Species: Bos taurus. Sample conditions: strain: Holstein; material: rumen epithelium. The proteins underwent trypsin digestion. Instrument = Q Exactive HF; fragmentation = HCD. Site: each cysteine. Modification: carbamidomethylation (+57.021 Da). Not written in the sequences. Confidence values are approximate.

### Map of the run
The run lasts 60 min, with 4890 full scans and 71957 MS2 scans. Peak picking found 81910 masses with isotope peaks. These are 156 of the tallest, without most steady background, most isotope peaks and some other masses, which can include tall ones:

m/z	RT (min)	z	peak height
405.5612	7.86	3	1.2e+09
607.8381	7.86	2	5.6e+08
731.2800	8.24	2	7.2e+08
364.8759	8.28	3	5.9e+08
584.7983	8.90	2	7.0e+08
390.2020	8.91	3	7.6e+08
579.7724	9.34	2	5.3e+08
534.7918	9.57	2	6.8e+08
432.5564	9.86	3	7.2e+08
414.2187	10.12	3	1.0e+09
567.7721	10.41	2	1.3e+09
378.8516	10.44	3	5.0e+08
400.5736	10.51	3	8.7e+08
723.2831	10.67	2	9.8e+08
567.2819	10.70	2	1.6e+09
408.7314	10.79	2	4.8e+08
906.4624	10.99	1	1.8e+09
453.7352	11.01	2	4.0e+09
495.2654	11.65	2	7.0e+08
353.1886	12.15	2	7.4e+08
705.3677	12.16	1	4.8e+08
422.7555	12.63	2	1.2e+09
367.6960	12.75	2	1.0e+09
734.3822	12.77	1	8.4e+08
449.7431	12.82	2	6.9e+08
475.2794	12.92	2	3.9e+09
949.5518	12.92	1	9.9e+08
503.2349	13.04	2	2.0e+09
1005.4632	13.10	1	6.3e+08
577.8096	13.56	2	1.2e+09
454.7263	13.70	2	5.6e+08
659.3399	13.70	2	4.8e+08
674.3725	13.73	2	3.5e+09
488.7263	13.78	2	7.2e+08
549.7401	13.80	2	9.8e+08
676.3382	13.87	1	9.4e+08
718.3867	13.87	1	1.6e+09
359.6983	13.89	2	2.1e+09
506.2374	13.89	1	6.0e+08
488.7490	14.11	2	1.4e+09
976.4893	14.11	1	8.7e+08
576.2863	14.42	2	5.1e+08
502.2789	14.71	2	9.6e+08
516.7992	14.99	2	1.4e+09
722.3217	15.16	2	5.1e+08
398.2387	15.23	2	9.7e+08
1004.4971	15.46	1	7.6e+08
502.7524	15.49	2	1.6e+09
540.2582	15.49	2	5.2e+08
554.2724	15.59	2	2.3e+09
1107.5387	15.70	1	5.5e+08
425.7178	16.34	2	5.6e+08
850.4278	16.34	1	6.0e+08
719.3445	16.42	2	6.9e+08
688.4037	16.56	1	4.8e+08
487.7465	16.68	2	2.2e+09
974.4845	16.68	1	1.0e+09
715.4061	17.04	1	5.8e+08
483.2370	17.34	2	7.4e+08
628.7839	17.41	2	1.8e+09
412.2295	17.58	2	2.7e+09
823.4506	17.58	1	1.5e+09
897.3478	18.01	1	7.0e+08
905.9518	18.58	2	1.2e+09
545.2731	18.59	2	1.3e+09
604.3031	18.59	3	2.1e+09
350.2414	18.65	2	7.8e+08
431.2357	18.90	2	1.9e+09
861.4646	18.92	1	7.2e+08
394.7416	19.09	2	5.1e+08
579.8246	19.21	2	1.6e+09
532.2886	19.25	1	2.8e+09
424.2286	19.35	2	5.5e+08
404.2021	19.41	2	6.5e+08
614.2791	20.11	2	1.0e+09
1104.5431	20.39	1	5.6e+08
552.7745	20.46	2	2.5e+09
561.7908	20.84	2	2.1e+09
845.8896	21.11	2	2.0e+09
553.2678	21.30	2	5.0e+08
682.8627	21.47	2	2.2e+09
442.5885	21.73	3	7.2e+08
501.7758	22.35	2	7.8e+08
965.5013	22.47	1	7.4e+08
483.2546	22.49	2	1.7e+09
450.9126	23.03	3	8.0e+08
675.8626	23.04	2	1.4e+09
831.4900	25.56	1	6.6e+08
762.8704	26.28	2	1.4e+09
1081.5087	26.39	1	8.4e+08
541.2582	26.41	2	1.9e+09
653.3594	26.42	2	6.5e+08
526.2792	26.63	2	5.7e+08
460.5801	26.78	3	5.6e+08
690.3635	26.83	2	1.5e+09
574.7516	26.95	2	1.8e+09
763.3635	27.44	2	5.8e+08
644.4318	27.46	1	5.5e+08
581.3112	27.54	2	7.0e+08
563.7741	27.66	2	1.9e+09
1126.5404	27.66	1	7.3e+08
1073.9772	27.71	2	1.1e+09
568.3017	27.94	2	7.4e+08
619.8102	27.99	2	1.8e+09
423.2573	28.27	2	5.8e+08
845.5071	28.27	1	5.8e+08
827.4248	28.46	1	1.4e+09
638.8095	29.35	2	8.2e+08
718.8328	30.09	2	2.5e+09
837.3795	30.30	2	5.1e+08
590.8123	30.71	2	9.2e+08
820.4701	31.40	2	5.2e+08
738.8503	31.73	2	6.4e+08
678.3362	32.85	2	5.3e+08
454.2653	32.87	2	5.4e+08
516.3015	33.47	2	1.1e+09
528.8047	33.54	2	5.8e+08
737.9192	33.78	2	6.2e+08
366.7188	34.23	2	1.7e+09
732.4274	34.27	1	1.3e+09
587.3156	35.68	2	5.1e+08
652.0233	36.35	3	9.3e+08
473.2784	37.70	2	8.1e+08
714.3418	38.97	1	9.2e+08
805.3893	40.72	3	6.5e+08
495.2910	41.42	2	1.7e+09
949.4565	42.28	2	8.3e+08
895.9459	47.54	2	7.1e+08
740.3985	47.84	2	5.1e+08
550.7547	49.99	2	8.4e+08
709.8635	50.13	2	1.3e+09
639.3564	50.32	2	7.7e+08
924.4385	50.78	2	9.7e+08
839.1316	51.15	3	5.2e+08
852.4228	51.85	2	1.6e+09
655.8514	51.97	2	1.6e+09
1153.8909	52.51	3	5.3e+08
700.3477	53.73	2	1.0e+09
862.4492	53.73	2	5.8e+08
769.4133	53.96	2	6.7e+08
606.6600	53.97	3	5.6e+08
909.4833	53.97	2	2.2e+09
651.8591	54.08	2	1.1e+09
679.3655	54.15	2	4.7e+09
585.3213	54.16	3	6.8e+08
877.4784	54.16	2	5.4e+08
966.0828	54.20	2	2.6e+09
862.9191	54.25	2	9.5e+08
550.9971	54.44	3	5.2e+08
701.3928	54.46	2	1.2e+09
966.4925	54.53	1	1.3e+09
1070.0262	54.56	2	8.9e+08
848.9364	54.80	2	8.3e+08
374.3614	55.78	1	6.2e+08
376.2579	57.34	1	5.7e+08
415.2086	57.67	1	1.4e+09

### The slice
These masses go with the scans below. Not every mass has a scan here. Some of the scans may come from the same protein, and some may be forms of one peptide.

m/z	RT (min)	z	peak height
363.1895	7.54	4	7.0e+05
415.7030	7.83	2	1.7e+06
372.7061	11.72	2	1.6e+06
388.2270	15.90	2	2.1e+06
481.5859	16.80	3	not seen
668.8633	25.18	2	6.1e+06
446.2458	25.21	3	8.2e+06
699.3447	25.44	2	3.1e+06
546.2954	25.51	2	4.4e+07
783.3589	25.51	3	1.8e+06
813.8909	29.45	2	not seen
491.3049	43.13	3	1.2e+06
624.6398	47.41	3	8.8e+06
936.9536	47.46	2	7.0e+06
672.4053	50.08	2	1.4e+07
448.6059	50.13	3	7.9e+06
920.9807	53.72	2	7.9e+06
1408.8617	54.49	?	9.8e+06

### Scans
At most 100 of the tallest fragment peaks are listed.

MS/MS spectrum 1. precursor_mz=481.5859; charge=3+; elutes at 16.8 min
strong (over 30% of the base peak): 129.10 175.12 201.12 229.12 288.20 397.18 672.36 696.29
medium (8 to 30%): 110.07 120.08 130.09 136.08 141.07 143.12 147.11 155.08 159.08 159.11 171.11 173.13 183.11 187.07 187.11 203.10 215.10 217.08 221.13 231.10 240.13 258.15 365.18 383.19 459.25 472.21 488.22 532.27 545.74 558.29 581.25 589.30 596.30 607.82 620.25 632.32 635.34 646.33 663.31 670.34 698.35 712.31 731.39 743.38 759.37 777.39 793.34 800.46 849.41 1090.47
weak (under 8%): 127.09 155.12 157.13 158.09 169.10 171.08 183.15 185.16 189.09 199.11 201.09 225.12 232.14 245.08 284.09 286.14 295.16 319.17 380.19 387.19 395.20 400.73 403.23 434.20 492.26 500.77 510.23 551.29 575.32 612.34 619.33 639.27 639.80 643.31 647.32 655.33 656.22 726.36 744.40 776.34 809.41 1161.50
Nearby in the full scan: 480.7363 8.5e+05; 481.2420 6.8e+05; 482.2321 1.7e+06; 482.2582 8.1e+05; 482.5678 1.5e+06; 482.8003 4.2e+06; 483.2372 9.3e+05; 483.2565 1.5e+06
Ions assigned:
| m/z | ion |
|---|---|
| 175.12 | y1+ +R |
| 672.36 | y6+ |
| 800.46 | y7+ +K |
| 400.73 | y7++ |
| 500.77 | y9++ +AE |
| 558.29 | y10++ +D |
| 607.82 | y11++ +V |
| 229.12 | b2+ +VE |
| 158.09 | y1-NH3+ |
| 492.26 | y9-NH3++ |
| 201.12 | a2+ |
| 286.14 | internal VDA |
Shortlist:
1) VEVDAEKPGLTER (0.99)
Protein: Rho guanine nucleotide exchange factor 1 (ARHGEF1, A0AAA9TE39)
Likely interfering peptide: GIPGEDGYR (2+, m/z 482.23): b2+ 171.11, y4+ 510.23, y5+ 639.27, y6+ 696.29, y7+ 793.34

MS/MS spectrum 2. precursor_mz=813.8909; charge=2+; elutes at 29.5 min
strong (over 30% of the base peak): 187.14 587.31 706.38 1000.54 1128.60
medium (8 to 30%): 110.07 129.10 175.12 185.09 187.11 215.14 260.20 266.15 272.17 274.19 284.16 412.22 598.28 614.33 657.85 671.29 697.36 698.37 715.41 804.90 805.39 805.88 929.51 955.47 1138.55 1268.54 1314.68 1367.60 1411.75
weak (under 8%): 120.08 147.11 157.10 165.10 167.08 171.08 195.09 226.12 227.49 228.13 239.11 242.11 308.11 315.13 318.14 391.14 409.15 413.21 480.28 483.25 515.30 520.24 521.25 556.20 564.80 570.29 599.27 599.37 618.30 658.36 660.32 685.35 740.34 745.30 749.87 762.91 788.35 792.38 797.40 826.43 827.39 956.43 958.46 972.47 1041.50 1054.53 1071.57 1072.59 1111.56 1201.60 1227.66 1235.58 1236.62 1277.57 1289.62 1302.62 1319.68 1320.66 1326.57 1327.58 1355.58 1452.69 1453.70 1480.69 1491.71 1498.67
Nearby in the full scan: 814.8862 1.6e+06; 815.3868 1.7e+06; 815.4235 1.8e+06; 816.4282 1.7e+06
Ions assigned:
| m/z | ion |
|---|---|
| 175.12 | y1+ +R |
| 272.17 | y2+ +P |
| 515.30 | y4+ +SR |
| 972.47 | y8+ |
| 1071.57 | y9+ +V |
| 1319.68 | y11+ +TF |
| 308.11 | b2+ +FC |
| 409.15 | b3+ +T |
| 1355.58 | b11+ |
| 698.37 | y6-NH3+ |
| 827.39 | y7-NH3+ |
| 955.47 | y8-NH3+ |
| 1054.53 | y9-NH3+ |
| 1201.60 | y10-NH3+ |
| 1302.62 | y11-NH3+ |
| 391.14 | b3-H2O+ |
| 120.08 | immonium F |
Shortlist:
1) FCTFVQEAESRPR (0.90)
Protein: Rho guanine nucleotide exchange factor 1 (ARHGEF1, A0AAA9TE39)

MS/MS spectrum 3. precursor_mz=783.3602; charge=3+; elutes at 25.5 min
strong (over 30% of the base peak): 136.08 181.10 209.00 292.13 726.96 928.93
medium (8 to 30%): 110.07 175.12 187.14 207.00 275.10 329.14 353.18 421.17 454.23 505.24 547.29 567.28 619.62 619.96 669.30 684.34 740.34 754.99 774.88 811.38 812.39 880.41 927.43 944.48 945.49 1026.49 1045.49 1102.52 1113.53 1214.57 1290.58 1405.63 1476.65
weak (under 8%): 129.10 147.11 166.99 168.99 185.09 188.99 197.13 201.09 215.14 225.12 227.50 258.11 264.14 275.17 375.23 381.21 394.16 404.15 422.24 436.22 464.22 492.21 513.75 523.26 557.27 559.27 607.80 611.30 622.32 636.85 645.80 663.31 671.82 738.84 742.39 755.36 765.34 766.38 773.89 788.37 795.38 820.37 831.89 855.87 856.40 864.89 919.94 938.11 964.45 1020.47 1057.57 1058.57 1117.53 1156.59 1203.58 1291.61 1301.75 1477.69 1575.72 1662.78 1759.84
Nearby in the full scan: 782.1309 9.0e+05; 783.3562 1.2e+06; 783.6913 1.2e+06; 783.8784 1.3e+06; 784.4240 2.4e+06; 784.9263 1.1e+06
Ions assigned:
| m/z | ion |
|---|---|
| 147.11 | y1+ +K |
| 275.17 | y3+ +GA |
| 422.24 | y4+ +F |
| 669.30 | y6+ +SC |
| 740.34 | y7+ +A |
| 811.38 | y8+ +A |
| 1045.49 | y10+ +PH |
| 523.26 | y10++ |
| 1102.52 | y11+ +G |
| 1203.58 | y12+ +T |
| 1290.58 | y13+ +S |
| 645.80 | y13++ |
| 1405.63 | y14+ +N[+0.9840] |
| 1476.65 | y15+ +A |
| 738.84 | y15++ |
| 1575.72 | y16+ +V |
| 788.37 | y16++ |
| 1662.78 | y17+ +S |
| 831.89 | y17++ |
| 1759.84 | y18+ +P |
| 880.41 | y18++ |
| 928.93 | y19++ +P |
| 964.45 | y20++ +A |
| 292.13 | b2+ +YQ |
| 421.17 | b3+ +E |
| 492.21 | b4+ +A |
| 919.94 | y19-H2O++ |
| 1020.47 | y21-NH3++ |
| 275.10 | b2-NH3+ |
| 404.15 | b3-NH3+ |
| 264.14 | a2+ |
| 464.22 | a4+ |
| 185.09 | internal PS |
| 201.09 | internal EA |
| 258.11 | internal QE |
| 353.18 | internal APPS |
| 381.21 | internal PPSV |
| 567.28 | internal PPSVAN[+0.9840] |
| 110.07 | immonium H |
| 136.08 | immonium Y |
Shortlist:
1) YQEAPPSVAN[+0.9840]STGPHAASCFGAK (0.99)
Protein: Catenin delta 1 (CTNND1, A0A3Q1M1Q5)

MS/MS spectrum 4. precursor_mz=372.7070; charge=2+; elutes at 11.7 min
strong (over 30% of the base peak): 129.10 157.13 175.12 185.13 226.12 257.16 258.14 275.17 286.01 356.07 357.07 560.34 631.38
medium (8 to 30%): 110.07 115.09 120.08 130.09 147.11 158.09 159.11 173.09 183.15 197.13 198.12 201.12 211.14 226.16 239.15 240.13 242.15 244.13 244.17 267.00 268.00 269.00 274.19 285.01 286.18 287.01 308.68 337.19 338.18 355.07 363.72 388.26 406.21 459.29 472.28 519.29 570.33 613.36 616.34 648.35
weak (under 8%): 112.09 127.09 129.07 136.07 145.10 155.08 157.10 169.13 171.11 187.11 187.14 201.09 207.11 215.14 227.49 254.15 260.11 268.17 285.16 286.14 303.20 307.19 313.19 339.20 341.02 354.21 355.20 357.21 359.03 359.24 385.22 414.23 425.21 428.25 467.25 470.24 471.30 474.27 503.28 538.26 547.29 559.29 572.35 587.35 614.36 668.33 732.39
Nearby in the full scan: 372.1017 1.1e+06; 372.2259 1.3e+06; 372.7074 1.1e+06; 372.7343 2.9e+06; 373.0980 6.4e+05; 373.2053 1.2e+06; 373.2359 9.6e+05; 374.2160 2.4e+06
Ions assigned:
| m/z | ion |
|---|---|
| 147.11 | y1+ +K |
| 275.17 | y2+ +Q |
| 406.21 | y3+ +M |
| 519.29 | y4+ +L |
| 616.34 | y5+ +P |
| 308.68 | y5++ |
| 129.07 | b2+ +GA |
| 226.12 | b3+ +P |
| 339.20 | b4+ +L |
| 470.24 | b5+ +M |
| 129.10 | y1-H2O+ |
| 130.09 | y1-NH3+ |
| 257.16 | y2-H2O+ |
| 258.14 | y2-NH3+ |
| 198.12 | a3+ |
Shortlist:
1) GAPLMQK (0.98)
Protein: Catenin delta 1 (CTNND1, A0A3Q1M1Q5)

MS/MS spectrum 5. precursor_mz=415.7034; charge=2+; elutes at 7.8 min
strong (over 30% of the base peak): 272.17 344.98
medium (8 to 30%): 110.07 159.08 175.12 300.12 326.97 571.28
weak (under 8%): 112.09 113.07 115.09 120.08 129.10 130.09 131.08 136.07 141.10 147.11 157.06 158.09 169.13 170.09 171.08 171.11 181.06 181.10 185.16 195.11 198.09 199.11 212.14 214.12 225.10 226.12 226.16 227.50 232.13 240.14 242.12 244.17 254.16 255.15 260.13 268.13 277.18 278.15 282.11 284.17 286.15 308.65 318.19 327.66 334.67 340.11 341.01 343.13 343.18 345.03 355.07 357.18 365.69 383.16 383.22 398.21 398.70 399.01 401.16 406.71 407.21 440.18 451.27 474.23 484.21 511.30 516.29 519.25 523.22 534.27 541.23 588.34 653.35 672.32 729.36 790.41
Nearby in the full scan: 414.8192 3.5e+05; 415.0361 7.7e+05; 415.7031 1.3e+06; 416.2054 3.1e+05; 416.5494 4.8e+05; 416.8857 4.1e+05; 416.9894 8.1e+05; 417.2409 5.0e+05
Ions assigned:
| m/z | ion |
|---|---|
| 175.12 | y1+ +R |
| 272.17 | y2+ +P |
| 474.23 | y4+ +SD |
| 571.28 | y5+ +P |
| 286.15 | y5++ |
| 729.36 | y7+ +GT |
| 159.08 | b2+ +TG |
| 260.13 | b3+ +T |
| 357.18 | b4+ +P |
| 158.09 | y1-NH3+ |
| 254.16 | y2-H2O+ |
| 255.15 | y2-NH3+ |
| 327.66 | y6-H2O++ |
| 242.12 | b3-H2O+ |
| 541.23 | b6-H2O+ |
| 131.08 | a2+ |
| 232.13 | a3+ |
| 171.11 | internal TP-CO |
| 181.10 | internal TP-H2O |
| 199.11 | internal TP |
| 282.11 | internal PSD-H2O |
| 300.12 | internal PSD |
| 112.09 | immonium R-NH3 |
Shortlist:
1) TGTPSDPR (0.99)
Protein: Catenin delta 1 (CTNND1, A0A3Q1M1Q5)

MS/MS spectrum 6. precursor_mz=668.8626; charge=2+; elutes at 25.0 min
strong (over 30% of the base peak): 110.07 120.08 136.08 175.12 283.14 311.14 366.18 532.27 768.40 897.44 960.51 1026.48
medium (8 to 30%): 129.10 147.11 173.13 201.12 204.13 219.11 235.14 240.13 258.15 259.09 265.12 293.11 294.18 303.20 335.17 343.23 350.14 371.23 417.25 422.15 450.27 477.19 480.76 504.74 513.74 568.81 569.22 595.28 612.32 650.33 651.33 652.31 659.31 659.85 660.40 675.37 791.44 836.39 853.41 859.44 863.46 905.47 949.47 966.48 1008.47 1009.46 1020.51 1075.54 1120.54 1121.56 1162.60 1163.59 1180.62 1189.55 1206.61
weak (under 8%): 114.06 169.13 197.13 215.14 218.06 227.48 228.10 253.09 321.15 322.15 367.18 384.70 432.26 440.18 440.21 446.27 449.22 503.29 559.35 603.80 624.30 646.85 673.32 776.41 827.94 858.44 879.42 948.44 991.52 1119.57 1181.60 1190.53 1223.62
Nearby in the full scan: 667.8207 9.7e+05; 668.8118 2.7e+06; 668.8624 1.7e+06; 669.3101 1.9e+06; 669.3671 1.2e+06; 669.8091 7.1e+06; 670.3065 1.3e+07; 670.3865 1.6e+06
Ions assigned:
| m/z | ion |
|---|---|
| 432.26 | y4+ |
| 853.41 | y7+ +YEE |
| 966.48 | y8+ +I |
| 568.81 | y10++ +GL |
| 1223.62 | y11+ +S |
| 612.32 | y11++ |
| 201.12 | b2+ +IS |
| 258.15 | b3+ +G |
| 371.23 | b4+ +L |
| 776.41 | b7+ +IYE |
| 905.47 | b8+ +E |
| 1162.60 | b10+ +TR |
| 673.32 | y6-NH3+ |
| 836.39 | y7-NH3+ |
| 949.47 | y8-NH3+ |
| 1119.57 | y10-NH3+ |
| 1206.61 | y11-NH3+ |
| 603.80 | y11-NH3++ |
| 240.13 | b3-H2O+ |
| 173.13 | a2+ |
| 343.23 | a4+ |
| 659.85 | p-H2O++ |
| 136.08 | immonium Y |
Shortlist:
1) ISGLIYEETRGV (0.99)
Protein: Histone H4 (P62803)

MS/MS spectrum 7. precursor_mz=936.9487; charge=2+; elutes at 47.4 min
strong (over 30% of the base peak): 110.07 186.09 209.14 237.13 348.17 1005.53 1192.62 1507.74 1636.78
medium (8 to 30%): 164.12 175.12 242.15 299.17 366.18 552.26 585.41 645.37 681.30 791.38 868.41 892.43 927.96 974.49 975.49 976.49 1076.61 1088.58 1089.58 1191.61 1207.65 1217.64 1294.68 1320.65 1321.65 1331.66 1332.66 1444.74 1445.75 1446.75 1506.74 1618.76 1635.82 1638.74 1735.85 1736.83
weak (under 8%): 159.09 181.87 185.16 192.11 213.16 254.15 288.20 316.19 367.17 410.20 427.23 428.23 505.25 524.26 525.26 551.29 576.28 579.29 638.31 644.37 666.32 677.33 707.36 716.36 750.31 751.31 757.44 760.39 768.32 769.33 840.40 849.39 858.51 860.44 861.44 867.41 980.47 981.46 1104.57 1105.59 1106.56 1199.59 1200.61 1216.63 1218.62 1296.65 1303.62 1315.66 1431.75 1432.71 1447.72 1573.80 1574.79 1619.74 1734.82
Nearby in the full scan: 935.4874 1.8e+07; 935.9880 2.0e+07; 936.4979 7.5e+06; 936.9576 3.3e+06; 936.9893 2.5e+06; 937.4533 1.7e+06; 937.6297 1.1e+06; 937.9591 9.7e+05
Ions assigned:
| m/z | ion |
|---|---|
| 175.12 | y1+ +R |
| 288.20 | y2+ +L |
| 505.25 | y4+ +GC |
| 576.28 | y5+ +A |
| 677.33 | y6+ +T |
| 791.38 | y7+ +N |
| 892.43 | y8+ +T |
| 1005.53 | y9+ +L |
| 1104.57 | y10+ +V |
| 1191.61 | y11+ +S |
| 1320.65 | y12+ +E |
| 1506.74 | y13+ +W |
| 1734.82 | y15+ +VE |
| 237.13 | b2+ +HV |
| 366.18 | b3+ +E |
| 552.26 | b4+ +W |
| 681.30 | b5+ +E |
| 768.32 | b6+ +S |
| 867.41 | b7+ +V |
| 980.47 | b8+ +L |
| 849.39 | b15++ |
| 1303.62 | y12-NH3+ |
| 1618.76 | y14-NH3+ |
| 348.17 | b3-H2O+ |
| 750.31 | b6-H2O+ |
| 840.40 | b15-H2O++ |
| 209.14 | a2+ |
| 524.26 | a4+ |
| 110.07 | immonium H |
| 159.09 | immonium W |
| 868.41 | b7+ isotope |
| 1105.59 | y10+ isotope |
| 1192.62 | y11+ isotope |
| 1321.65 | y12+ isotope |
| 1507.74 | y13+ isotope |
Shortlist:
1) HVEWESVLTNTAGCLR with an M+1 precursor (0.45)
Protein: Catenin delta 1 (CTNND1, A0A3Q1M1Q5), if the peptide is right

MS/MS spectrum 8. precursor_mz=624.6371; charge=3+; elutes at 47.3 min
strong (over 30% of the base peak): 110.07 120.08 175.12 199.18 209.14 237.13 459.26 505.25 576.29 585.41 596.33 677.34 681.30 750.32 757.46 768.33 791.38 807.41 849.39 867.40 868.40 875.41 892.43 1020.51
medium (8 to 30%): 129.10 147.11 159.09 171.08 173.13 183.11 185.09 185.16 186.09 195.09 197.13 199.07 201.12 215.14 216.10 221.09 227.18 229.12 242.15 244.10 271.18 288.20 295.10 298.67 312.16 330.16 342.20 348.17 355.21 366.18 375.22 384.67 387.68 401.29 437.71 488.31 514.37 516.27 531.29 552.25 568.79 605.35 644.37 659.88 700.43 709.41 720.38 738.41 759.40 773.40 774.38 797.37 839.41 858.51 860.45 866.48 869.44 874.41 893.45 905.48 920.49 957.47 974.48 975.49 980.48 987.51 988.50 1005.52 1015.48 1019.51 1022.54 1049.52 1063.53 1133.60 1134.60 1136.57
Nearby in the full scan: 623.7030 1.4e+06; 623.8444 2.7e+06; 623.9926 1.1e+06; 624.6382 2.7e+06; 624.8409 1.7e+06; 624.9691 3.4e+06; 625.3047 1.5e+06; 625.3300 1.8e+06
Ions assigned:
| m/z | ion |
|---|---|
| 175.12 | y1+ +R |
| 288.20 | y2+ +L |
| 505.25 | y4+ +GC |
| 576.29 | y5+ +A |
| 677.34 | y6+ +T |
| 791.38 | y7+ +N |
| 892.43 | y8+ +T |
| 1005.52 | y9+ +L |
| 237.13 | b2+ +HV |
| 366.18 | b3+ +E |
| 552.25 | b4+ +W |
| 681.30 | b5+ +E |
| 768.33 | b6+ +S |
| 384.67 | b6++ |
| 867.40 | b7+ +V |
| 980.48 | b8+ +L |
| 849.39 | b15++ |
| 271.18 | y2-NH3+ |
| 330.16 | y6-H2O++ |
| 387.68 | y7-NH3++ |
| 874.41 | y8-H2O+ |
| 875.41 | y8-NH3+ |
| 437.71 | y8-H2O++ |
| 987.51 | y9-H2O+ |
| 988.50 | y9-NH3+ |
| 348.17 | b3-H2O+ |
| 750.32 | b6-H2O+ |
| 1063.53 | b9-H2O+ |
| 209.14 | a2+ |
| 839.41 | a7+ |
| 197.13 | internal LT-H2O |
| 201.12 | internal VE-CO |
| 215.14 | internal LT |
| 216.10 | internal TN |
| 229.12 | internal VE |
| 110.07 | immonium H |
| 159.09 | immonium W |
| 868.40 | b7+ isotope |
Shortlist:
1) HVEWESVLTNTAGCLR (0.99)
Protein: Catenin delta 1 (CTNND1, A0A3Q1M1Q5)

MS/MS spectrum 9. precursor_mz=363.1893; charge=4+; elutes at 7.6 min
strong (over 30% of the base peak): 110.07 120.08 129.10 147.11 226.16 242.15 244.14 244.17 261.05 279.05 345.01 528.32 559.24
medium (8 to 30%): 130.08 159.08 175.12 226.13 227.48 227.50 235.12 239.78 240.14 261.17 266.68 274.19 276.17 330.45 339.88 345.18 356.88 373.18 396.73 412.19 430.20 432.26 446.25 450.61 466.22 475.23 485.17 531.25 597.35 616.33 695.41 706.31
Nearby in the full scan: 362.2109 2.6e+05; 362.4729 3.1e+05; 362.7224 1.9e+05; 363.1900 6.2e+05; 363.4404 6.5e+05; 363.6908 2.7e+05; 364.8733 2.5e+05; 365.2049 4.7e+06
Ions assigned:
| m/z | ion |
|---|---|
| 147.11 | y1+ +K |
| 244.17 | y2+ +P |
| 616.33 | y5+ +DEK |
| 446.25 | y7++ +FK |
| 244.14 | b2+ +RS |
| 373.18 | b3+ +E |
| 430.20 | b4+ +G |
| 559.24 | b5+ +E |
| 706.31 | b6+ +F |
| 475.23 | b8++ +KD |
| 129.10 | y1-H2O+ |
| 130.08 | y1-NH3+ |
| 242.15 | y4-H2O++ |
| 226.13 | b2-H2O+ |
| 412.19 | b4-H2O+ |
| 466.22 | b8-H2O++ |
| 531.25 | a5+ |
| 120.08 | immonium F |
Shortlist:
1) RSEGEFKDEKPK (0.99)
Protein: UPF3B regulator of nonsense mediated mRNA decay (UPF3B, A0AAA9SYT0)

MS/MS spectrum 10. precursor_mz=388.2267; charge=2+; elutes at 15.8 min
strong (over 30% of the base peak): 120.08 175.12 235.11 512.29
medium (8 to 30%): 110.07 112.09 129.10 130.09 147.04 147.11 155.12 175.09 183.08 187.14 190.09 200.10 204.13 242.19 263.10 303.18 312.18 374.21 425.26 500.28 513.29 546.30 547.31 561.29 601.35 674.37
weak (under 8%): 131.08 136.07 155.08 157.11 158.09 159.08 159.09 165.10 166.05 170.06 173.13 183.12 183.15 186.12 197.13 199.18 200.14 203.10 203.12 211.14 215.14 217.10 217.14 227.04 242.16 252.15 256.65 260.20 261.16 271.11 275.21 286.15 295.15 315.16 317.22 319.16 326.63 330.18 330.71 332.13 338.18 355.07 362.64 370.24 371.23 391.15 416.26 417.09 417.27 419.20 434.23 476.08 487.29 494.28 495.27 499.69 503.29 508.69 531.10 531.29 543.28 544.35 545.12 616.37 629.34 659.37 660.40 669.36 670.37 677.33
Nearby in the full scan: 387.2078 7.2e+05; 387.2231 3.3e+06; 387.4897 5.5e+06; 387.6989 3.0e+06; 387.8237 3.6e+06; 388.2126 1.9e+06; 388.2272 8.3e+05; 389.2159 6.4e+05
Ions assigned:
| m/z | ion |
|---|---|
| 147.11 | y1+ +K |
| 260.20 | y2+ +I |
| 186.12 | b2+ +KG |
| 330.18 | b4+ +GS |
| 629.34 | b6+ +WI |
| 129.10 | y1-H2O+ |
| 130.09 | y1-NH3+ |
| 242.19 | y2-H2O+ |
| 601.35 | a6+ |
| 159.09 | immonium W |
Shortlist:
1) KGGSWIK (0.80)
Protein: DNA-dependent protein kinase catalytic subunit (PRKDC, E1BLB6), if the peptide is right

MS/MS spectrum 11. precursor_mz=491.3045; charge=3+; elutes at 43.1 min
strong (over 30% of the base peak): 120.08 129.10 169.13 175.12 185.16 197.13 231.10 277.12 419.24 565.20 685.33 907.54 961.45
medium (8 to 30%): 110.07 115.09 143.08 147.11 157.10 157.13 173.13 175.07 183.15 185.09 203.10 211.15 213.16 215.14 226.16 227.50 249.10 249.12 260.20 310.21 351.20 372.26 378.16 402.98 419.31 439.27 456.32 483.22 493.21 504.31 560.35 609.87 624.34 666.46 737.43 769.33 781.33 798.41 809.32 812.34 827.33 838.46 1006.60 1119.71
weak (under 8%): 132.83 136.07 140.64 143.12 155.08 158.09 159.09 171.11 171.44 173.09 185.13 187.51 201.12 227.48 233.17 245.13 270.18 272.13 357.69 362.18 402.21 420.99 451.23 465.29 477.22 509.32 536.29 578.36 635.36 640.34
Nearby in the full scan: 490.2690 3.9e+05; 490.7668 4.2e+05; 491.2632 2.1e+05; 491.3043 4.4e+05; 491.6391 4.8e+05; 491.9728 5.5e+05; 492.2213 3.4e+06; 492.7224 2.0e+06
Ions assigned:
| m/z | ion |
|---|---|
| 147.11 | y1+ +K |
| 372.26 | y3+ +PK |
| 509.32 | y4+ +H |
| 624.34 | y5+ +D |
| 737.43 | y6+ +L |
| 907.54 | y8+ +GL |
| 1006.60 | y9+ +V |
| 560.35 | y10++ +L |
| 439.27 | y12+++ +PV |
| 157.10 | b2+ +GV |
| 129.10 | a2+ |
| 226.16 | a3+ |
| 110.07 | immonium H |
Shortlist:
1) GVPVLVGLLDHPKK (0.99)
Protein: Catenin delta 1 (CTNND1, A0A3Q1M1Q5)

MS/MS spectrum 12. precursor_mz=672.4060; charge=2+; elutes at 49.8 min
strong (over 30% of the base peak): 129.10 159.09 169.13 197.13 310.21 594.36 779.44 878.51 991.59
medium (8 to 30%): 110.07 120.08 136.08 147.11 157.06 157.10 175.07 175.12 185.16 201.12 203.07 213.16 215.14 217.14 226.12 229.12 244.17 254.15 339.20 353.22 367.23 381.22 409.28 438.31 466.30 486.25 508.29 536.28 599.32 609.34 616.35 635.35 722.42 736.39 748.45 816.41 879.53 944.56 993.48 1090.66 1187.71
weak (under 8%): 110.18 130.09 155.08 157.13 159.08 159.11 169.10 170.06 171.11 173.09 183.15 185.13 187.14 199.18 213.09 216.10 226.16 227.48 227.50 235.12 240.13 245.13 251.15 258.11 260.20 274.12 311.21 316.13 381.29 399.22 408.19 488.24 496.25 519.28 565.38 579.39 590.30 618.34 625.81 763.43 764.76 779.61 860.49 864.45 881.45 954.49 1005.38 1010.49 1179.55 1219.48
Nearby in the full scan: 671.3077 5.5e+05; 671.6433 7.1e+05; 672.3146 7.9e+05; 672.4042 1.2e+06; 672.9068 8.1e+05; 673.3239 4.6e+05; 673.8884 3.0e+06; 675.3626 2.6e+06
Relative to scan 11, the neutral mass is about 128.09 Da lighter. Shared peaks include that scan's b2+ and y1+. Shifted by that mass: that scan's y3+ to 244.17 (y2+ here), y4+ to 381.22 (y3+ here), y5+ to 496.25 (y4+ here), y6+ to 609.34 (y5+ here), y8+ to 779.44 (y7+ here).
Ions assigned:
| m/z | ion |
|---|---|
| 147.11 | y1+ +K |
| 244.17 | y2+ +P |
| 381.22 | y3+ +H |
| 496.25 | y4+ +D |
| 609.34 | y5+ +L |
| 722.42 | y6+ +L |
| 779.44 | y7+ +G |
| 878.51 | y8+ +V |
| 991.59 | y9+ +L |
| 1090.66 | y10+ +V |
| 1187.71 | y11+ +P |
| 594.36 | y11++ |
| 157.10 | b2+ +GV |
| 254.15 | b3+ +P |
| 353.22 | b4+ +V |
| 466.30 | b5+ +L |
| 565.38 | b6+ +V |
| 130.09 | y1-NH3+ |
| 860.49 | y8-H2O+ |
| 129.10 | a2+ |
| 226.16 | a3+ |
| 438.31 | a5+ |
| 310.21 | internal PVL |
| 409.28 | internal VPVL |
| 579.39 | internal PVLVGL |
| 110.07 | immonium H |
Shortlist:
1) GVPVLVGLLDHPK (0.99)
Protein: Catenin delta 1 (CTNND1, A0A3Q1M1Q5)

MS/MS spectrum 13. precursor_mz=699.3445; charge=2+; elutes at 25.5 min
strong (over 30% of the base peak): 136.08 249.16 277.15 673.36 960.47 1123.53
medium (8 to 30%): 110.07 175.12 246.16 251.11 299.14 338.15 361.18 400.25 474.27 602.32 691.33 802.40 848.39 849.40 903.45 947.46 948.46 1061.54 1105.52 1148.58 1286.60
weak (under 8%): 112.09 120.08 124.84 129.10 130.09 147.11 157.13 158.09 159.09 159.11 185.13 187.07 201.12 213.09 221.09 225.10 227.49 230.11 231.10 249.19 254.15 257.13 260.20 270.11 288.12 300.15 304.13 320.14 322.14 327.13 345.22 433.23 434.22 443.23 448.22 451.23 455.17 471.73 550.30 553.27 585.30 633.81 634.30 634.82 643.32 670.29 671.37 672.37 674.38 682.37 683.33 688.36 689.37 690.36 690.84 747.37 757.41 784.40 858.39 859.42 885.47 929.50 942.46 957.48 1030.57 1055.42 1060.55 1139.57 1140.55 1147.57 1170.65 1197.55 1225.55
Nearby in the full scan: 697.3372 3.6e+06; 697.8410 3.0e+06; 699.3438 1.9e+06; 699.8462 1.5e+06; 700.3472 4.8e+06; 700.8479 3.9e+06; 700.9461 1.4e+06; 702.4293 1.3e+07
Ions assigned:
| m/z | ion |
|---|---|
| 175.12 | y1+ +R |
| 688.36 | y6+ |
| 848.39 | y7+ +C |
| 947.46 | y8+ +V |
| 1060.55 | y9+ +L |
| 1147.57 | y10+ +S |
| 251.11 | b2+ +[+42.0106]-AH |
| 338.15 | b3+ +S |
| 451.23 | b4+ +L |
| 550.30 | b5+ +V |
| 158.09 | y1-NH3+ |
| 320.14 | b3-H2O+ |
| 110.07 | immonium H |
| 112.09 | immonium R-NH3 |
| 849.40 | y7+ isotope |
Shortlist:
1) [+42.0106]-AHSLVCPETVSR (0.99)
Protein: Nuclear receptor 2C2-associated protein (NR2C2AP, Q58DU8)

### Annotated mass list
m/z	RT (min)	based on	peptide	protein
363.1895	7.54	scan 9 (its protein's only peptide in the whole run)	RSEGEFKDEKPK	UPF3B (rests on one peptide)
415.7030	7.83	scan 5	TGTPSDPR	CTNND1
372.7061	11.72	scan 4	GAPLMQK	CTNND1
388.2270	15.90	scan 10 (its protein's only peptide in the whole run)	KGGSWIK (uncertain)	PRKDC, if the peptide is right (rests on one peptide)
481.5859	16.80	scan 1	VEVDAEKPGLTER	ARHGEF1
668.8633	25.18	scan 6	ISGLIYEETRGV	Histone H4 (P62803)
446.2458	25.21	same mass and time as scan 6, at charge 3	ISGLIYEETRGV	Histone H4 (P62803)
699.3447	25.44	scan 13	[+42.0106]-AHSLVCPETVSR	NR2C2AP
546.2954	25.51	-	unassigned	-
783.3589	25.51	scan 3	YQEAPPSVAN[+0.9840]STGPHAASCFGAK	CTNND1
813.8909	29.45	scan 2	FCTFVQEAESRPR	ARHGEF1
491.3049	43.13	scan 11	GVPVLVGLLDHPKK	CTNND1
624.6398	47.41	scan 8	HVEWESVLTNTAGCLR	CTNND1
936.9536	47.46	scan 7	HVEWESVLTNTAGCLR with an M+1 precursor (only a guess)	CTNND1, if the peptide is right
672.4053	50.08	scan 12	GVPVLVGLLDHPK	CTNND1
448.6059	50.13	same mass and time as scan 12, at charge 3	GVPVLVGLLDHPK	CTNND1
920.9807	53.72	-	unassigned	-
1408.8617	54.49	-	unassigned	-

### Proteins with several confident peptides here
- Scans 1 and 2: 2 peptides of Rho guanine nucleotide exchange factor 1 (ARHGEF1, A0AAA9TE39). These scans cover residues 417-429 and 664-676 of its 1040 residues.
- Scans 3, 4, 5, 8, 11 and 12: 6 peptides of Catenin delta 1 (CTNND1, A0A3Q1M1Q5). These scans cover residues 308-315, 409-422, 520-535, 600-622 and 931-937 of its 938 residues. Scan 7 may belong here too.